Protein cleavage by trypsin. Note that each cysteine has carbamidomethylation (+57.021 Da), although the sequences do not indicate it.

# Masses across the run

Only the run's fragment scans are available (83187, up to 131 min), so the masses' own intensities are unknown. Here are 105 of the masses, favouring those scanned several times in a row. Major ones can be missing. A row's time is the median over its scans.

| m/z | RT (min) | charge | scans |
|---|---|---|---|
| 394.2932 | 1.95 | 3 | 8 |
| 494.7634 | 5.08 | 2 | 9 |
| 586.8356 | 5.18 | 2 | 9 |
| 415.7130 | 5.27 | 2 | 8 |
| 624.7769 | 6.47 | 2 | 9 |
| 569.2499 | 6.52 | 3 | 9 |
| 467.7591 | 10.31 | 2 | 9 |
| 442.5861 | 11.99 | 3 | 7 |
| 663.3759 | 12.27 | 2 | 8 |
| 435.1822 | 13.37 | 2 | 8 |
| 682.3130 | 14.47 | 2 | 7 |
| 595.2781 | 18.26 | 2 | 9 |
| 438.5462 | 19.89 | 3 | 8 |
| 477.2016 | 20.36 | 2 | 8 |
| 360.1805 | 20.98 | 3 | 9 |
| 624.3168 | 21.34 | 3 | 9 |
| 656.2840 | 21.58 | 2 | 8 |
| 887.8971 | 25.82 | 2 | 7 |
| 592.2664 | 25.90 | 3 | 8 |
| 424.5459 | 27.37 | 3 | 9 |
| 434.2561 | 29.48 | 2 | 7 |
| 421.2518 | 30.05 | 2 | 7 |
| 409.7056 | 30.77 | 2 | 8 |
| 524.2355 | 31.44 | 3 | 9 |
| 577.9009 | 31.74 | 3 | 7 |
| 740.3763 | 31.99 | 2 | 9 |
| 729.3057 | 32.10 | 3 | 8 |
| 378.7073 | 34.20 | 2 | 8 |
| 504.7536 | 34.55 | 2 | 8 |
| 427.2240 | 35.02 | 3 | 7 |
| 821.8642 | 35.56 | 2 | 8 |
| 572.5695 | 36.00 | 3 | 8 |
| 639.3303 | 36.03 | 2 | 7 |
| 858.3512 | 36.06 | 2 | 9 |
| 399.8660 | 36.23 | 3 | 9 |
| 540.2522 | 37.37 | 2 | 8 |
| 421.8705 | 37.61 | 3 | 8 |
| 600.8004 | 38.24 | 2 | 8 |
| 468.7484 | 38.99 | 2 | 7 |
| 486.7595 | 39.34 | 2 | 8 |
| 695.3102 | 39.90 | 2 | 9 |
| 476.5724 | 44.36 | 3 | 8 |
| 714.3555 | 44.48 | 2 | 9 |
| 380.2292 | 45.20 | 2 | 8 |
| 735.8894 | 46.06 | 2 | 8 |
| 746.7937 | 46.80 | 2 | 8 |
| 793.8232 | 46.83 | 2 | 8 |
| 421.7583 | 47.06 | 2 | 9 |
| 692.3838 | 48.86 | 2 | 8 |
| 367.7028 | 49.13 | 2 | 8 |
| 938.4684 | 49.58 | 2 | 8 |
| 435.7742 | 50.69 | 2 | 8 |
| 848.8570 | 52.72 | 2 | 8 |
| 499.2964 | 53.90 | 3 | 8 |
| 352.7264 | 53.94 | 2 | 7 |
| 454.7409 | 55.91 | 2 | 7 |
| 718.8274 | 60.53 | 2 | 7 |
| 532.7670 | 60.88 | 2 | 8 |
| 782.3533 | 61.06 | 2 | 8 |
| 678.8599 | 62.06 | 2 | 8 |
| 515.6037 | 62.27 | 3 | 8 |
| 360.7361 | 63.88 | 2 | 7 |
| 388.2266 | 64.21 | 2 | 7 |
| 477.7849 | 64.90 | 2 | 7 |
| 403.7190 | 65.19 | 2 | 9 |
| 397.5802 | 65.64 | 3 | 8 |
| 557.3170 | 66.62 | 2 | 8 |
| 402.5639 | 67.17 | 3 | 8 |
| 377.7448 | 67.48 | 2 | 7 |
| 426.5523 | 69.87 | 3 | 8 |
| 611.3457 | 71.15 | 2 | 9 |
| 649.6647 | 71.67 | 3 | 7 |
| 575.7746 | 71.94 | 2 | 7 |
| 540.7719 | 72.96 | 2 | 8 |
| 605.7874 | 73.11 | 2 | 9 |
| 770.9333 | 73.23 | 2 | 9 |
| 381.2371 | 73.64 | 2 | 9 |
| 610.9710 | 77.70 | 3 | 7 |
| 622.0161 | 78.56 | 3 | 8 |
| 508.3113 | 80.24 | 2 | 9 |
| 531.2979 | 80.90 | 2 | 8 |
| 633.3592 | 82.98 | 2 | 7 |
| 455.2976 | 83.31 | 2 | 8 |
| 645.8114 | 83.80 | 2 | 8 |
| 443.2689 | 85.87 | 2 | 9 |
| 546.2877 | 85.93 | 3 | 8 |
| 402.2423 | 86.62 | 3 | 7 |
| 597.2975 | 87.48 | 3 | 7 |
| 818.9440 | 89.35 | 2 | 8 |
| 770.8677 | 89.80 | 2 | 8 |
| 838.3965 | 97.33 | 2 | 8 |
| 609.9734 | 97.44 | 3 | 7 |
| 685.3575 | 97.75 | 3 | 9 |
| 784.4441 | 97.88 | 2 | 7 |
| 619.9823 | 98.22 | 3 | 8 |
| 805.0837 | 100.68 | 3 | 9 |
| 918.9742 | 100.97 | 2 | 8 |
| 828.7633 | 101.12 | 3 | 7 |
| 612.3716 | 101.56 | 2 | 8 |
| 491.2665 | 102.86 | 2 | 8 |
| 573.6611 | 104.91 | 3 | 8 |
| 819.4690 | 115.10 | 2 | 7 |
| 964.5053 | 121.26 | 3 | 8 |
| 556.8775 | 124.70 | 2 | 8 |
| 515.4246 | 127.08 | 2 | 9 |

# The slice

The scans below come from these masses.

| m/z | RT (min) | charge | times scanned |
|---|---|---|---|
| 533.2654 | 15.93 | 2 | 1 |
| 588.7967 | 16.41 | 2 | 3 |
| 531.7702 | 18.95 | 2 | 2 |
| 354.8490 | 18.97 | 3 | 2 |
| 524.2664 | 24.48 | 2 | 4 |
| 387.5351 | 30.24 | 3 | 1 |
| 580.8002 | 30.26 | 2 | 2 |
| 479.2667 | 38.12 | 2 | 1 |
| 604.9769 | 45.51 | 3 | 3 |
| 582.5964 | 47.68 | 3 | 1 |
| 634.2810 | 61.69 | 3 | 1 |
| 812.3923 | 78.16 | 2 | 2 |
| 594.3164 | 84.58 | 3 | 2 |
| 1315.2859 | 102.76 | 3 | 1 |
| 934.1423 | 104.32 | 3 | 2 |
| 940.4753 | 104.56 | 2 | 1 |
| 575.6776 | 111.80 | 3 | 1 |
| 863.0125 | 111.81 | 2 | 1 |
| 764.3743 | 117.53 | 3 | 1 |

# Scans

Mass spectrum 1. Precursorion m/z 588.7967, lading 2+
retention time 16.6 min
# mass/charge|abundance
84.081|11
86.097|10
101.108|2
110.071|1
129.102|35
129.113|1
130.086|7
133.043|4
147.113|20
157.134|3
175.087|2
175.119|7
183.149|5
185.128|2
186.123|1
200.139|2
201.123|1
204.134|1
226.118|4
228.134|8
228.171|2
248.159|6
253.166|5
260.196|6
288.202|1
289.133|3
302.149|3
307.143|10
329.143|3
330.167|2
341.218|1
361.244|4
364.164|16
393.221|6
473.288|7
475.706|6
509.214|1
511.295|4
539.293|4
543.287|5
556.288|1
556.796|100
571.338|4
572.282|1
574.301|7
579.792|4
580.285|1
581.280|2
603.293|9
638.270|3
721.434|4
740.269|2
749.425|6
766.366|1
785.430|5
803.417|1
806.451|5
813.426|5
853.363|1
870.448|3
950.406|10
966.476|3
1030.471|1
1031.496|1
Best match: IREGM(ox)PIGCK
Confidence: probable, 90%
Close rivals: none
What each peak is:
556.796 → parent-CH4SO 2+
129.102 → y1-H2O
147.113 → y1
364.164 → y3
84.081 → K-NH3 immonium
86.097 → L/I immonium
307.143 → y2
603.293 → b5
130.086 → y1-NH3
574.301 → y5
749.425 → b7-CH4SO
806.451 → b8-CH4SO
785.430 → a7
813.426 → b7
253.166 → b2-NH3
133.043 → C(cam) immonium
579.792 → parent-H2O 2+
539.293 → b5-CH4SO
966.476 → b9-CH4SO
302.149 → b5 2+
870.448 → b8
289.133 → y2-H2O
101.108 → K immonium
1030.471 → b9
580.285 → parent-NH3 2+
129.113 → R immonium

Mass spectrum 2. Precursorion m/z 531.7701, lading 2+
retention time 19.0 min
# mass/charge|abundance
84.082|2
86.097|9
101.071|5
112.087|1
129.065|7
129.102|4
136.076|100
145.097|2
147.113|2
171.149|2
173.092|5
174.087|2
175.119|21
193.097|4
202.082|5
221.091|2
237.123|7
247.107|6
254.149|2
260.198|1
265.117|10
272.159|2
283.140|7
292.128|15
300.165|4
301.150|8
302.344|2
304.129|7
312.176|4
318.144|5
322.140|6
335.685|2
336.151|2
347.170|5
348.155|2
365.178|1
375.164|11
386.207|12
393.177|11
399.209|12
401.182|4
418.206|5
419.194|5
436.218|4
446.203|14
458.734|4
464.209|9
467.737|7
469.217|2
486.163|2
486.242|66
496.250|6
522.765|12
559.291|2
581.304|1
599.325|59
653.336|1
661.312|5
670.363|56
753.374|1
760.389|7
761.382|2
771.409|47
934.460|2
Best match: AGYTAISSHR
Confidence: confident, 99%
Close rivals: none
What each peak is:
136.076 → Y immonium
486.242 → y4
599.325 → y5
670.363 → y6
771.409 → y7
175.119 → y1
292.128 → b3
446.203 → b5-H2O
386.207 → y7 2+
522.765 → parent-H2O 2+
399.209 → y3
375.164 → b4-H2O
393.177 → b4
265.117 → int(YT)
464.209 → b5
86.097 → L/I immonium
129.065 → b2
467.737 → y8 2+
304.129 → int(GYT-H2O)
237.123 → int(YT-CO)
247.107 → int(YT-H2O)
322.140 → int(GYT)
496.250 → y9 2+
173.092 → int(TA)
101.071 → a2
458.734 → y8-H2O 2+
300.165 → y5 2+
436.218 → a5
193.097 → int(GY-CO)
312.176 → y2
254.149 → int(AIS-H2O)
145.097 → int(TA-CO)
934.460 → y8
335.685 → y6 2+
221.091 → int(GY)
559.291 → b6-H2O
272.159 → int(AIS)
469.217 → y4-NH3
653.336 → y6-NH3
581.304 → y5-H2O
112.087 → R-NH3 immonium
365.178 → a4

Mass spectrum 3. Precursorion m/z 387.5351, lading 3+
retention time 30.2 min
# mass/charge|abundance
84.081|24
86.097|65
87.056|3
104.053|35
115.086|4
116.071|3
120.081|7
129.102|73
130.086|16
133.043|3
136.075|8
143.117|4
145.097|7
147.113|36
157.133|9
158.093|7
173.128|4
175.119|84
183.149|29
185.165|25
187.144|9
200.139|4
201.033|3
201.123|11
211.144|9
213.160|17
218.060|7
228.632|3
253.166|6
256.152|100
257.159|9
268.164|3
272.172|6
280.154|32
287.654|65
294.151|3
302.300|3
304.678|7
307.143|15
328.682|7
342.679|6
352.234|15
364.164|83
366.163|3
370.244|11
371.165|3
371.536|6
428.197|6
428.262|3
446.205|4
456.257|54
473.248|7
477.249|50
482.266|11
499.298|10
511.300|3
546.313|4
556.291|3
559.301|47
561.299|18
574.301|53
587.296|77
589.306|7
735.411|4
Compared with scan 1, this peptide measures about 16.00 Da lighter. Shared peaks include that scan's y1, y2, y3 and y5. Shifted by that mass, divided by the ion's charge: scan 1's b5 to 587.296, b5 2+ to 294.151.
Best match: IREGMPIGCK
Confidence: confident, 99%
Close rivals: none
What each peak is:
364.164 → y3
587.296 → b5
129.102 → y1-H2O
86.097 → L/I immonium
287.654 → y5 2+
456.257 → b4
574.301 → y5
477.249 → y4
559.301 → a5
147.113 → y1
104.053 → M immonium
183.149 → int(PI-CO)
84.081 → K-NH3 immonium
130.086 → y1-NH3
307.143 → y2
211.144 → int(PI)
218.060 → int(GC)
253.166 → b2-NH3
428.197 → int(PIGC)
342.679 → b6 2+
446.205 → y8 2+
228.632 → b4 2+
428.262 → a4
133.043 → C(cam) immonium
294.151 → b5 2+
268.164 → int(PIG)

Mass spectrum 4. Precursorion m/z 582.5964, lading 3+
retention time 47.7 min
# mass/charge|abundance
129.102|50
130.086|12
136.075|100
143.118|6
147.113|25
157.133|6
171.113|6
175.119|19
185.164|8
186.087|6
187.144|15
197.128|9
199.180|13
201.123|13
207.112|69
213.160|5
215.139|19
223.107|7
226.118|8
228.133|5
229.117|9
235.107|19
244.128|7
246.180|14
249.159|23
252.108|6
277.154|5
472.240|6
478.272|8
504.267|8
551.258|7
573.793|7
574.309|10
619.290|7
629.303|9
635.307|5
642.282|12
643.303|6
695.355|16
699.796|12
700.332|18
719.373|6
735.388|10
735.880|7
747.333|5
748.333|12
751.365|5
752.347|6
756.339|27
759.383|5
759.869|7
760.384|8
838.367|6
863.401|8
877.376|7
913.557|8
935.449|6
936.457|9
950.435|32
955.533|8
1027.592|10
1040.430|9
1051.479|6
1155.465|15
Best match: AYLDKDYEEDEEVK
Confidence: confident, 99%
Close rivals: none
What each peak is:
136.075 → Y immonium
207.112 → a2
129.102 → y1-H2O
756.339 → y12 2+
147.113 → y1
249.159 → int(YL-CO)
235.107 → b2
1155.465 → y9
246.180 → y2
201.123 → int(LD-CO)
748.333 → y6
130.086 → y1-NH3
642.282 → y10 2+
699.796 → y11 2+
229.117 → int(LD)
1040.430 → y8
504.267 → y4
619.290 → y5
877.376 → y7
244.128 → int(DK)
472.240 → int(LDKD)
277.154 → int(YL)
747.333 → y12-H2O 2+

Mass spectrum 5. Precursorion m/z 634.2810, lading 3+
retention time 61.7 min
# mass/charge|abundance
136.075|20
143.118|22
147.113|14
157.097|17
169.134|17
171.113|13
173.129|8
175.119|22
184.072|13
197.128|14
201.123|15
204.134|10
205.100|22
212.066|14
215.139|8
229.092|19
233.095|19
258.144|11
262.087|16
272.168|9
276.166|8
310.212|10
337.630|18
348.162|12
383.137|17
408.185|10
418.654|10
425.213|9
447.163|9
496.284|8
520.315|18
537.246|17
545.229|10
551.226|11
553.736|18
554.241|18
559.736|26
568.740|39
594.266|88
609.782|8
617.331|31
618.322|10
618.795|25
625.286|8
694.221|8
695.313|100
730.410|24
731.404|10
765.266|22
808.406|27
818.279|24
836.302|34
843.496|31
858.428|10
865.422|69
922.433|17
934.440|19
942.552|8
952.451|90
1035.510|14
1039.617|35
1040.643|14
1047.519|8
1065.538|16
Best match: TCQGSCAALSGLTGCTTR
Confidence: confident, 99%
Close rivals: none
What each peak is:
695.313 → y6
952.451 → y9
594.266 → y5
865.422 → y8
836.302 → b8
808.406 → y7
143.118 → int(GL-CO)
765.266 → b7
175.119 → y1
934.440 → y9-H2O
537.246 → y4
262.087 → b2
1065.538 → y10
201.123 → int(LS)
197.128 → int(LT-H2O)
171.113 → int(GL)
348.162 → y6 2+
258.144 → int(LSG)
447.163 → b4
694.221 → b6
215.139 → int(LT)
173.129 → int(LS-CO)
276.166 → y2
1047.519 → y10-H2O

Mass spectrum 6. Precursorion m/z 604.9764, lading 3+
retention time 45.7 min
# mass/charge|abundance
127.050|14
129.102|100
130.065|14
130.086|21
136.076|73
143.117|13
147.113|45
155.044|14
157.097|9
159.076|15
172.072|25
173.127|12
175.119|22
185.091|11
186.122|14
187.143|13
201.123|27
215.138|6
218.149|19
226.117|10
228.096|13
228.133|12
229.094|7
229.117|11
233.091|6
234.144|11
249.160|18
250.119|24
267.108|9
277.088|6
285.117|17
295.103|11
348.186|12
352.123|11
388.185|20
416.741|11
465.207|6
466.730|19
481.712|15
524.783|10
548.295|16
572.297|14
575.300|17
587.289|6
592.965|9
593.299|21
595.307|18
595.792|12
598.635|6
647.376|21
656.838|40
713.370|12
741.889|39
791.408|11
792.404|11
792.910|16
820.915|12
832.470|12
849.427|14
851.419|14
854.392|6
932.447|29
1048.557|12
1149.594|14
Best match: GNGTGLYTTDGKVSINSK selected as M+1
Confidence: confident, 99%
Close rivals: none
What each peak is:
129.102 → y1-H2O
136.076 → Y immonium
147.113 → y1
656.838 → y12 2+
741.889 → y14 2+
172.072 → b2
130.086 → y1-NH3
647.376 → y6
575.300 → y11 2+
548.295 → y5
792.910 → y15 2+ isotope
1149.594 → y11
155.044 → b2-NH3
832.470 → y8
820.915 → y16 2+
348.186 → y3
1048.557 → y10
713.370 → y13 2+
792.404 → y15 2+
416.741 → y8 2+
234.144 → y2
524.783 → y10 2+
229.094 → b3
598.635 → parent-H2O 3+

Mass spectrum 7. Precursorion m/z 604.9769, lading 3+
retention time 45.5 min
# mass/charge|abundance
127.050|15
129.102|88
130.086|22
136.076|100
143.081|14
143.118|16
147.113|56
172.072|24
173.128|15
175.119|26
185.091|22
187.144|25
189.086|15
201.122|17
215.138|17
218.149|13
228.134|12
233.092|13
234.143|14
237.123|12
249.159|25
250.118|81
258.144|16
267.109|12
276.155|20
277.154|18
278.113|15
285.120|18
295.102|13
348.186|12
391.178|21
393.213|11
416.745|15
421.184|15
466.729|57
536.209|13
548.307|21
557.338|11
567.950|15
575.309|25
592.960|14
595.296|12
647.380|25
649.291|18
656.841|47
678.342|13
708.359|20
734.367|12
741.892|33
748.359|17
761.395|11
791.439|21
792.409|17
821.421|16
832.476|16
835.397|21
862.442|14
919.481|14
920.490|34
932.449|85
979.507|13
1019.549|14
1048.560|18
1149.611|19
Best match: GNGTGLYTTDGKVSINSK selected as M+1
Confidence: confident, 98%
Close rivals: none
What each peak is:
136.076 → Y immonium
129.102 → y1-H2O
147.113 → y1
656.841 → y12 2+
741.892 → y14 2+
647.380 → y6
575.309 → y11 2+
172.072 → b2
130.086 → y1-NH3
548.307 → y5
1149.611 → y11
1048.560 → y10
792.409 → y15 2+
832.476 → y8
416.745 → y8 2+
234.143 → y2
348.186 → y3

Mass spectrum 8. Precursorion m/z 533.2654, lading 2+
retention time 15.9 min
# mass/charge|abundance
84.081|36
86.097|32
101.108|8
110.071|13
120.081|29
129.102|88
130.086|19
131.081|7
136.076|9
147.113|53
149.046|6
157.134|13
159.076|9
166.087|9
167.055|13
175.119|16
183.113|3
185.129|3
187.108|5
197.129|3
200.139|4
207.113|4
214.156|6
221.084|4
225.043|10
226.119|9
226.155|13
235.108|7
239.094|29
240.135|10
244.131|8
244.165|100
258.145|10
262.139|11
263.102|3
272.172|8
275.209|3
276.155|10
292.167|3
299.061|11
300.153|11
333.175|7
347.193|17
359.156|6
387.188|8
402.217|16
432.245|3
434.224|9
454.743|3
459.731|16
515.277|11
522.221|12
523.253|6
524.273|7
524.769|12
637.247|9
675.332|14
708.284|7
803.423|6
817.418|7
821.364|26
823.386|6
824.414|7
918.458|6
Best match: LADYKDDPK selected as M+1
Confidence: likely, 65%
Close rivals: none
What each peak is:
244.165 → y2
129.102 → y1-H2O
147.113 → y1
84.081 → K-NH3 immonium
86.097 → L/I immonium
821.364 → b7
130.086 → y1-NH3
157.134 → a2
226.155 → y2-H2O
522.221 → int(DYKD)
300.153 → b3
136.076 → Y immonium
101.108 → K immonium
359.156 → int(KDD)
185.129 → b2

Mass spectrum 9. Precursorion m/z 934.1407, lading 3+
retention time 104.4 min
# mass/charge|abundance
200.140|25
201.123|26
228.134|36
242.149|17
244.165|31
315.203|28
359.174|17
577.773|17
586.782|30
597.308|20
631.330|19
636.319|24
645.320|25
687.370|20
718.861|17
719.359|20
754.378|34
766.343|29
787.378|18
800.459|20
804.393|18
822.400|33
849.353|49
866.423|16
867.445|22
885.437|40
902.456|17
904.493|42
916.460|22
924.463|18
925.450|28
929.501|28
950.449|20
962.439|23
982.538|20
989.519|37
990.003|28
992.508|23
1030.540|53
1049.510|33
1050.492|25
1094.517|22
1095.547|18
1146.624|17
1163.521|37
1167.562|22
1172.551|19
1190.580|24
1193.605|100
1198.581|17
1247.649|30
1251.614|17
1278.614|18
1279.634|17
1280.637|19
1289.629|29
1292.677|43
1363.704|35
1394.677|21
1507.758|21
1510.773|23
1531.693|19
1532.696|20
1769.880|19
Best match: YGLGSKDTPPSSVFAVYTELEKDAPK selected as M+1
Confidence: probable, 90%
Close rivals: none
What each peak is:
1193.605 → y10
1030.540 → y9
1292.677 → y11
885.437 → b17 2+
989.519 → y18 2+
228.134 → int(GLG)
1363.704 → y12
754.378 → b15 2+
822.400 → b8
244.165 → y2
586.782 → b12-H2O 2+
1289.629 → b13
315.203 → y3
929.501 → y8
645.320 → b13 2+
636.319 → b13-H2O 2+
1190.580 → b12
1510.773 → y13
1507.758 → b15
687.370 → y6
800.459 → y7
597.308 → y10 2+
719.359 → b14 2+ isotope
1769.880 → b17
1172.551 → b12-H2O
804.393 → b8-H2O
1278.614 → b24 2+
718.861 → b14 2+

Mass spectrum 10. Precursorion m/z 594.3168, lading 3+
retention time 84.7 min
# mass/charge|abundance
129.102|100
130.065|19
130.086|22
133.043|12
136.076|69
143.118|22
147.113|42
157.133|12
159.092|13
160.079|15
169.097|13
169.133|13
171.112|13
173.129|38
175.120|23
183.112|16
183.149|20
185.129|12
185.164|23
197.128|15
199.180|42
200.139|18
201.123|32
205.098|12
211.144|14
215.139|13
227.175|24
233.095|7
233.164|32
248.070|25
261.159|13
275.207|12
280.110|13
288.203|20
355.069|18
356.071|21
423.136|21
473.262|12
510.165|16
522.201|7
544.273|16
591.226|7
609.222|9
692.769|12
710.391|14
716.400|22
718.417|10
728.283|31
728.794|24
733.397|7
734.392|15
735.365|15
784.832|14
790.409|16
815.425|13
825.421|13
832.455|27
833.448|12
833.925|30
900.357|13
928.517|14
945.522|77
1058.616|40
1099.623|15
Best match: ISCFDVILNNEVTKK selected as M+1
Confidence: confident, 99%
Close rivals: none
What each peak is:
129.102 → y1-H2O
945.522 → y8
147.113 → y1
1058.616 → y9
173.129 → a2
201.123 → b2
833.925 → y14 2+
832.455 → y7
130.086 → y1-NH3
183.112 → b2-H2O
510.165 → int(SCFD)
790.409 → y13 2+
710.391 → y12 2+
928.517 → y8-NH3
815.425 → y7-NH3
825.421 → y14-NH3 2+
133.043 → C(cam) immonium
275.207 → y2
718.417 → y6
522.201 → int(CFDV)

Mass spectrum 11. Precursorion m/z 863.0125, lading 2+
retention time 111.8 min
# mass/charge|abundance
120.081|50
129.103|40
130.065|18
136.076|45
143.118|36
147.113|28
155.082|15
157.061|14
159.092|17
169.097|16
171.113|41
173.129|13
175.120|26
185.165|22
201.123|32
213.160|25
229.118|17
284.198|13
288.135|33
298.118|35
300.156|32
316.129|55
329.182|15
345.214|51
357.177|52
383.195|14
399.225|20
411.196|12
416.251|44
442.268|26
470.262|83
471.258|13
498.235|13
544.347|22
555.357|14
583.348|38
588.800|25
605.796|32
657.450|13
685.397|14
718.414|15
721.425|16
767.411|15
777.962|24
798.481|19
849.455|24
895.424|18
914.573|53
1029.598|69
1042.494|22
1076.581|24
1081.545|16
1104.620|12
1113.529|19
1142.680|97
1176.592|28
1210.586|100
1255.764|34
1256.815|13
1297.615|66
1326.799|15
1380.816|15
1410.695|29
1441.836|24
Best match: GIIDAILDGSILKAPTK
Confidence: confident, 99%
Close rivals: none
What each peak is:
1142.680 → y11
470.262 → b5
1029.598 → y10
914.573 → y9
345.214 → y3
416.251 → y4
171.113 → b2
129.103 → y1-H2O
583.348 → b6
143.118 → a2
1255.764 → y12
300.156 → int(IDA)
147.113 → y1
442.268 → a5
777.962 → y15 2+
1441.836 → y14
544.347 → y5
399.225 → b4
721.425 → y14 2+
1380.816 → b14
1326.799 → y13
284.198 → b3
Probable co-eluting peptide: EWISPAFCQWFVR/2 at m/z 863.41, with y1 175.120, b2 316.129, y6 895.424, y7 1042.494, y8 1113.529, y9 1210.586, y10 1297.615, y11 1410.695

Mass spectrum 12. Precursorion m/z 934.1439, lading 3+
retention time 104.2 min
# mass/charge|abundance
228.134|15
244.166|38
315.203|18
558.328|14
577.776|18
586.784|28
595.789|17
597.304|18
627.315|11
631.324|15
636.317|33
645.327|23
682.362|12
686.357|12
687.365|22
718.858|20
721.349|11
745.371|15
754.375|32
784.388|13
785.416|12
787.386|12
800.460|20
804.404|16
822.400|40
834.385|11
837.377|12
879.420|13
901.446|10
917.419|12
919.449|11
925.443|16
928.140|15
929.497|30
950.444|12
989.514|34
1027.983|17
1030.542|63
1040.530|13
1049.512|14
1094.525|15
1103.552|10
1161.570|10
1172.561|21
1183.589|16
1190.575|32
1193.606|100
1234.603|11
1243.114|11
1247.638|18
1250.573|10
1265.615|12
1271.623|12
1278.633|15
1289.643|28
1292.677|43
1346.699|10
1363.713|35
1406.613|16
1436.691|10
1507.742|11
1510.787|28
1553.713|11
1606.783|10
Best match: YGLGSKDTPPSSVFAVYTELEKDAPK selected as M+1
Confidence: confident, 99%
Close rivals: none
What each peak is:
1193.606 → y10
1030.542 → y9
1292.677 → y11
822.400 → b8
244.166 → y2
1363.713 → y12
989.514 → y18 2+
636.317 → b13-H2O 2+
754.375 → b15 2+
1190.575 → b12
929.497 → y8
1510.787 → y13
1289.643 → b13
586.784 → b12-H2O 2+
645.327 → b13 2+
687.365 → y6
1172.561 → b12-H2O
800.460 → y7
718.858 → b14 2+
597.304 → y10 2+
315.203 → y3
595.789 → b12 2+
745.371 → b15-H2O 2+
1278.633 → b24 2+
228.134 → int(GLG)
928.140 → parent-NH3 3+
558.328 → y5
682.362 → y12 2+
1271.623 → b13-H2O
721.349 → b7
1243.114 → b23 2+
1234.603 → b23-NH3 2+
1507.742 → b15
919.449 → b9
1346.699 → y12-NH3
901.446 → b9-H2O
1103.552 → b11
1436.691 → b14

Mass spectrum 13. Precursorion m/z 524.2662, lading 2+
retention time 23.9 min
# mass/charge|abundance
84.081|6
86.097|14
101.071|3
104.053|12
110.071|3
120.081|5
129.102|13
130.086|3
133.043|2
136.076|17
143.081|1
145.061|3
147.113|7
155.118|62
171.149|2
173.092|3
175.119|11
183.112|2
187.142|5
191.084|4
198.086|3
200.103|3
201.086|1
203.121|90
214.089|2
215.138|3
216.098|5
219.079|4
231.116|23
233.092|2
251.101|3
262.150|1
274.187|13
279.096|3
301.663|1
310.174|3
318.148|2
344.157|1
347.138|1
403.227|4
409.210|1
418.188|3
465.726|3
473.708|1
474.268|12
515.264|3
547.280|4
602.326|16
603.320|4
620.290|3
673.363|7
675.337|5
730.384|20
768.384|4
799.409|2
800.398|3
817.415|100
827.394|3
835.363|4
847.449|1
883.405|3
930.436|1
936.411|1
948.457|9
Best match: VMSGAQAEVR
Confidence: confident, 99%
Close rivals: none
What each peak is:
817.415 → y8
203.121 → a2
231.116 → b2
730.384 → y7
602.326 → y5
274.187 → y2
104.053 → M immonium
474.268 → y4
175.119 → y1
948.457 → y9
673.363 → y6
216.098 → int(SGA)
403.227 → y3
219.079 → int(MS)
191.084 → int(MS-CO)
101.071 → Q immonium
515.264 → parent-H2O 2+
198.086 → int(SGA-H2O)
173.092 → int(AE-CO)
465.726 → y9-H2O 2+
145.061 → int(SG)
800.398 → y8-NH3
200.103 → int(AQ)
318.148 → b3
799.409 → y8-H2O
347.138 → int(MSGA)
201.086 → int(AE)
930.436 → y9-H2O
344.157 → int(SGAQ)
301.663 → y5 2+
409.210 → y8 2+

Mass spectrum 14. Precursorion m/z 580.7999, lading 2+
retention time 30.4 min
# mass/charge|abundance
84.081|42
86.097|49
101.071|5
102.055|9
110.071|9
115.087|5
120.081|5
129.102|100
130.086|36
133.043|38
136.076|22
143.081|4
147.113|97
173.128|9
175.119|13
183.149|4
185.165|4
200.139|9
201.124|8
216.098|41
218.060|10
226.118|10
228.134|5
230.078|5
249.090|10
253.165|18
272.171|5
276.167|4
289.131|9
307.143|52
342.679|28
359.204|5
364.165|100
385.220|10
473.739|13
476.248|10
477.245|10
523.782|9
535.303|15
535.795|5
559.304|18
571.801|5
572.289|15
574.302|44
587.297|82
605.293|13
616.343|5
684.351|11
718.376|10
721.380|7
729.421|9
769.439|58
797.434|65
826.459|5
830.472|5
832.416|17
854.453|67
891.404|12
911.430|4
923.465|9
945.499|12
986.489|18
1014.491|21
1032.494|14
Same neutral mass as scan 3, in a different charge state and at about the same time. The peaks in common include that scan's b5, b6 2+, y1, y2, y3, y4 and y5.
Best match: IREGMPIGCK
Confidence: confident, 99%
Close rivals: none
What each peak is:
364.165 → y3
129.102 → y1-H2O
147.113 → y1
587.297 → b5
854.453 → b8
797.434 → b7
769.439 → a7
307.143 → y2
86.097 → L/I immonium
574.302 → y5
84.081 → K-NH3 immonium
133.043 → C(cam) immonium
130.086 → y1-NH3
342.679 → b6 2+
1014.491 → b9
559.304 → a5
986.489 → a9
253.165 → b2-NH3
572.289 → parent-NH3 2+
891.404 → y8
684.351 → b6
218.060 → int(GC)
477.245 → y4
289.131 → y2-H2O
102.055 → E immonium
826.459 → a8

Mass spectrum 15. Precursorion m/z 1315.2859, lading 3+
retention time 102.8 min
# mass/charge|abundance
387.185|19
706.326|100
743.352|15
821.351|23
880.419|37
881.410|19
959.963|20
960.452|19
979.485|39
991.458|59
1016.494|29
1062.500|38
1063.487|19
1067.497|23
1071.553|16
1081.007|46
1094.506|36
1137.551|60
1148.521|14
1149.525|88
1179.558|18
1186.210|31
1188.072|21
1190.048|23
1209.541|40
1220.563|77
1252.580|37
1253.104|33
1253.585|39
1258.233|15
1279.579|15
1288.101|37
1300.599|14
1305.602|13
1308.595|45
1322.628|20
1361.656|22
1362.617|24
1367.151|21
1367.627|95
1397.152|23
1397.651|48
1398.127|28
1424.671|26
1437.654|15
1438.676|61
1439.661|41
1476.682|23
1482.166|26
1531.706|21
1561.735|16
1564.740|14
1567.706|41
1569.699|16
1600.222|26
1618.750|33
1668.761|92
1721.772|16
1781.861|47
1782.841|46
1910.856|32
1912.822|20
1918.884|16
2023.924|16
Best match: VATDINEHVDDINKACDLHLTEAFASAGLDSGSNWR selected as M+2
Confidence: confident, 99%
Close rivals: none
What each peak is:
706.326 → y6
1367.627 → y13
1668.761 → y16
1149.525 → y11
1220.563 → y12
1438.676 → y14
1137.551 → b20 2+
991.458 → y9
1397.651 → b25 2+ isotope
1781.861 → y17
1081.007 → b19 2+
1782.841 → b34-NH3 2+
1308.595 → parent-H2O 3+
1567.706 → y15
1209.541 → b11
979.485 → b9
1253.585 → y23 2+
1062.500 → y10
1252.580 → b22 2+
880.419 → b8
1288.101 → b23 2+
1094.506 → b10
1618.750 → b30 2+
1910.856 → b17
1016.494 → y19 2+
1424.671 → y26 2+
1482.166 → y27 2+
1600.222 → y29 2+
1397.152 → b25 2+
821.351 → y7
1361.656 → b24 2+
1367.151 → y25 2+
1531.706 → y28 2+
1188.072 → b21 2+
1322.628 → b12
959.963 → y18 2+
387.185 → b4
1179.558 → b21-NH3 2+
1918.884 → y18
1721.772 → y31 2+
2023.924 → b18
1279.579 → b23-NH3 2+
743.352 → b7
1564.740 → b14
1305.602 → b12-NH3

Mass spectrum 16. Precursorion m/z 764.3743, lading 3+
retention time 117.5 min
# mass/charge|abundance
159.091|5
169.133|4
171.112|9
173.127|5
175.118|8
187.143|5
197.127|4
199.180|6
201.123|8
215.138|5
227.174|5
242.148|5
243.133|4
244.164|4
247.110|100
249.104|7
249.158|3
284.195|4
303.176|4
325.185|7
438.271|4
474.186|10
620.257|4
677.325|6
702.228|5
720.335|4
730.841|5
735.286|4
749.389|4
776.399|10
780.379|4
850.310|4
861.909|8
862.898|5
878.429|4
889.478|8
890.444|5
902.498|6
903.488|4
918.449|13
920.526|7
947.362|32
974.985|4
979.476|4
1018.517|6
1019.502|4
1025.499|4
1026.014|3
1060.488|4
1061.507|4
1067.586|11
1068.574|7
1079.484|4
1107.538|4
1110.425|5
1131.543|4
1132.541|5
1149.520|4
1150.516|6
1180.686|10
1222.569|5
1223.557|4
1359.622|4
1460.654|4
Best match: DLLHNLTLFLYPDDSDDAGR selected as M+1
Confidence: probable, 90%
Close rivals: none
What each peak is:
947.362 → y9
1067.586 → b9
474.186 → y9 2+
175.118 → y1
201.123 → a2
920.526 → b8
902.498 → b8-H2O
1110.425 → y10
850.310 → y8
903.488 → b8-NH3
735.286 → y7
620.257 → y6
303.176 → y3

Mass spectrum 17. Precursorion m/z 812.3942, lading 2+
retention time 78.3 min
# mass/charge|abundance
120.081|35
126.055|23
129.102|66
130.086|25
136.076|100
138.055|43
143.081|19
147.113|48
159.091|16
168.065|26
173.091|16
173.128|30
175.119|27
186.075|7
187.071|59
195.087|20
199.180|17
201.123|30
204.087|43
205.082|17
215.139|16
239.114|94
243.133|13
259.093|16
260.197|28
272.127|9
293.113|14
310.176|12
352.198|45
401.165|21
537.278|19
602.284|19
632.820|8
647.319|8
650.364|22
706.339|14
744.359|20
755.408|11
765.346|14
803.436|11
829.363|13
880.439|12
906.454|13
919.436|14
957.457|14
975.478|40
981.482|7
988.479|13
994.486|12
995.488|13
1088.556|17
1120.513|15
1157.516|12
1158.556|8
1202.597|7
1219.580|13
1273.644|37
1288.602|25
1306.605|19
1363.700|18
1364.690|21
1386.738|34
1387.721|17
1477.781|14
Best match: AAEEIEADKYVSIEG
Confidence: confident, 99%
Close rivals: none
What each peak is:
136.076 → Y immonium
187.071 → y2-H2O
1288.602 → b12-H2O
401.165 → b4
1306.605 → b12
143.081 → b2
205.082 → y2
1120.513 → b10
957.457 → b9
1219.580 → b11
829.363 → b8
272.127 → b3
981.482 → y9
Probable co-eluting peptide: THLANLPIYYEYK/2 at m/z 812.92, with y1 147.113, b2 239.114, y2 310.176, b3 352.198, b5 537.278, y4 602.284, b6 650.364, y5 765.346, y7 975.478, y10 1273.644

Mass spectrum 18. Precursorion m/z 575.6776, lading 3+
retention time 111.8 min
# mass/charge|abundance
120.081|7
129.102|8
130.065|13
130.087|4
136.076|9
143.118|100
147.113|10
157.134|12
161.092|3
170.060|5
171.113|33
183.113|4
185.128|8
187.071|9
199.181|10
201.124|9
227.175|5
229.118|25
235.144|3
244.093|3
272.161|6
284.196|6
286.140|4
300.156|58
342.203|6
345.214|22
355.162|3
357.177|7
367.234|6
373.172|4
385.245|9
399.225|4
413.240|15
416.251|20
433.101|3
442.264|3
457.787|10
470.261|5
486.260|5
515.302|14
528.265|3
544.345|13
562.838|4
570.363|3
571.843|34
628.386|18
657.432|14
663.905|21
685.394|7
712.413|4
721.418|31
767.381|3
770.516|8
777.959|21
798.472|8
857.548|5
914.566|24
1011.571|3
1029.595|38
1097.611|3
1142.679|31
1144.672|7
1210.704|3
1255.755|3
Same neutral mass as scan 11, at another charge and at about the same time. The peaks in common include scan 11's y4, y5, y9, y10, y11, y12, y14 2+ and y15 2+.
Best match: GIIDAILDGSILKAPTK
Confidence: confident, 99%
Close rivals: none
What each peak is:
143.118 → a2
300.156 → int(IDA)
1029.595 → y10
571.843 → y11 2+
171.113 → b2
1142.679 → y11
721.418 → y14 2+
229.118 → int(ID)
914.566 → y9
345.214 → y3
663.905 → y13 2+
777.959 → y15 2+
416.251 → y4
628.386 → y12 2+
413.240 → int(IIDA)
657.432 → y6
515.302 → y10 2+
544.345 → y5
157.134 → int(AI-CO)
199.181 → int(II-CO)
457.787 → y9 2+
147.113 → y1
201.124 → int(SI)
187.071 → int(DA)
770.516 → y7
129.102 → y1-H2O
185.128 → int(AI)
284.196 → b3
342.203 → int(IID)
227.175 → int(II)
857.548 → y8
470.261 → b5
130.087 → y1-NH3
183.113 → int(SI-H2O)
399.225 → b4
373.172 → int(LDGS)
712.413 → y14-H2O 2+
286.140 → int(LDG)
562.838 → y11-H2O 2+
1255.755 → y12
442.264 → a5

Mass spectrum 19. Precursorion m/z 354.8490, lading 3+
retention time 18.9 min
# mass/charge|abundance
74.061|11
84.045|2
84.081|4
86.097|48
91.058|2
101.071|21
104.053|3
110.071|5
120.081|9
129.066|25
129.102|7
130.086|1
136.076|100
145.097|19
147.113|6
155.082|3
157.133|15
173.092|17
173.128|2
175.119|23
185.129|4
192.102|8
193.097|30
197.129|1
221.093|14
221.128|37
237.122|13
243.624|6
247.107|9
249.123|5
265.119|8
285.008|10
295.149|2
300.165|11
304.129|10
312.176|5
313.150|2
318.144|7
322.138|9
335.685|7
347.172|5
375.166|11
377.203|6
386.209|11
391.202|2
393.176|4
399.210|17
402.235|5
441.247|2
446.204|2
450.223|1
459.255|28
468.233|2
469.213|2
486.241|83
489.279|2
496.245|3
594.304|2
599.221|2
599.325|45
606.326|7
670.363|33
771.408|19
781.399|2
Same neutral mass as scan 2, at another charge and at about the same time. The peaks in common include that scan's y4, y5, y5 2+, y6, y6 2+, y7, y7 2+ and y9 2+.
Best match: AGYTAISSHR
Confidence: confident, 99%
Close rivals: none
What each peak is:
136.076 → Y immonium
486.241 → y4
86.097 → L/I immonium
599.325 → y5
670.363 → y6
193.097 → int(GY-CO)
129.066 → b2
175.119 → y1
101.071 → a2
145.097 → int(TA-CO)
771.408 → y7
173.092 → int(TA)
399.210 → y3
157.133 → int(AI-CO)
221.093 → int(GY)
237.122 → int(YT-CO)
386.209 → y7 2+
300.165 → y5 2+
74.061 → T immonium
375.166 → b4-H2O
304.129 → int(GYT-H2O)
247.107 → int(YT-H2O)
322.138 → int(GYT)
265.119 → int(YT)
335.685 → y6 2+
377.203 → y7-H2O 2+
243.624 → y4 2+
312.176 → y2
110.071 → H immonium
185.129 → int(AI)
393.176 → b4
496.245 → y9 2+
155.082 → int(TA-H2O)
469.213 → y4-NH3
446.204 → b5-H2O
468.233 → y4-H2O
295.149 → y2-NH3

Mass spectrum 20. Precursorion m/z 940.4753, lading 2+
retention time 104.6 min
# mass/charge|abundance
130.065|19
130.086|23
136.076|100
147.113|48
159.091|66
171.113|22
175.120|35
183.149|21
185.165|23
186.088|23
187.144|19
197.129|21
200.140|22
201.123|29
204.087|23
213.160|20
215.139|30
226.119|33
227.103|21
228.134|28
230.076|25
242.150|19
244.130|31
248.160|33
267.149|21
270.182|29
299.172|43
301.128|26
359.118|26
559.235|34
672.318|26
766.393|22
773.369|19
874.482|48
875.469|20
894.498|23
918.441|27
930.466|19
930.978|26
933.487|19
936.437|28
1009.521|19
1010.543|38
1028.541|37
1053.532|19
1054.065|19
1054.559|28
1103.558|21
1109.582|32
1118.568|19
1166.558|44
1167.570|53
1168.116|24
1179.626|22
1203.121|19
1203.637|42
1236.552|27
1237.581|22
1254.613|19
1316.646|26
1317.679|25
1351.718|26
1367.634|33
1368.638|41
Best match: none found

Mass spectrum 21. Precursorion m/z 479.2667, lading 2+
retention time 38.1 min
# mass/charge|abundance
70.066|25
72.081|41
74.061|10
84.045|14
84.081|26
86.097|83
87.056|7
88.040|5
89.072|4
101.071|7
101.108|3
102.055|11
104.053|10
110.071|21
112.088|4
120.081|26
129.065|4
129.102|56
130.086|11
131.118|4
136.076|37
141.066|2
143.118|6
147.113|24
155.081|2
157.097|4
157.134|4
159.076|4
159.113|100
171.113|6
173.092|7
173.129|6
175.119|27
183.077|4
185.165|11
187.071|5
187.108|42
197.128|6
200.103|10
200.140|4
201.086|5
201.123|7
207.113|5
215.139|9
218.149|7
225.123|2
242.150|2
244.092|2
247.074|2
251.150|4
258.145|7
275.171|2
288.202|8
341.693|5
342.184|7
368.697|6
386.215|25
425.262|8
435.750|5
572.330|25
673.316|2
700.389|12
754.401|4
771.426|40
Best match: SVAQFHLR
Confidence: confident, 99%
Close rivals: none
What each peak is:
159.113 → a2
86.097 → L/I immonium
187.108 → b2
72.081 → V immonium
771.426 → y6
175.119 → y1
120.081 → F immonium
572.330 → y4
386.215 → y6 2+
110.071 → H immonium
84.045 → Q-NH3 immonium
700.389 → y5
200.103 → int(AQ)
425.262 → y3
288.202 → y2
258.145 → b3
342.184 → y5-NH3 2+
101.071 → Q immonium
143.118 → int(VA-CO)
171.113 → int(VA)
435.750 → y7 2+
112.088 → R-NH3 immonium
754.401 → y6-NH3
251.150 → int(HL)

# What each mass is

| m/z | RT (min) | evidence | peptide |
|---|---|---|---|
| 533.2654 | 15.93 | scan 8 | LADYKDDPK selected as M+1 (uncertain) |
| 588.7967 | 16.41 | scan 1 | IREGM(ox)PIGCK |
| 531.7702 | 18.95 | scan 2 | AGYTAISSHR |
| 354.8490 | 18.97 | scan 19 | AGYTAISSHR |
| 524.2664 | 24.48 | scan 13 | VMSGAQAEVR |
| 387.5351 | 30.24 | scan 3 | IREGMPIGCK |
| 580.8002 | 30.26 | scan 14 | IREGMPIGCK |
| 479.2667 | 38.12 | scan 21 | SVAQFHLR |
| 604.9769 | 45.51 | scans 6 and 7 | GNGTGLYTTDGKVSINSK selected as M+1 |
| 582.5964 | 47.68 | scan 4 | AYLDKDYEEDEEVK |
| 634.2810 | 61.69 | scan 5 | TCQGSCAALSGLTGCTTR |
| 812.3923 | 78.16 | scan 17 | AAEEIEADKYVSIEG |
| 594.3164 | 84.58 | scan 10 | ISCFDVILNNEVTKK selected as M+1 |
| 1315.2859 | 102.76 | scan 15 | VATDINEHVDDINKACDLHLTEAFASAGLDSGSNWR selected as M+2 |
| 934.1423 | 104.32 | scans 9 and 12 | YGLGSKDTPPSSVFAVYTELEKDAPK selected as M+1 |
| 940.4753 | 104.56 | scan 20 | unknown |
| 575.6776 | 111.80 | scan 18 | GIIDAILDGSILKAPTK |
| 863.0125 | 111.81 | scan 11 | GIIDAILDGSILKAPTK |
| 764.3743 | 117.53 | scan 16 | DLLHNLTLFLYPDDSDDAGR selected as M+1 |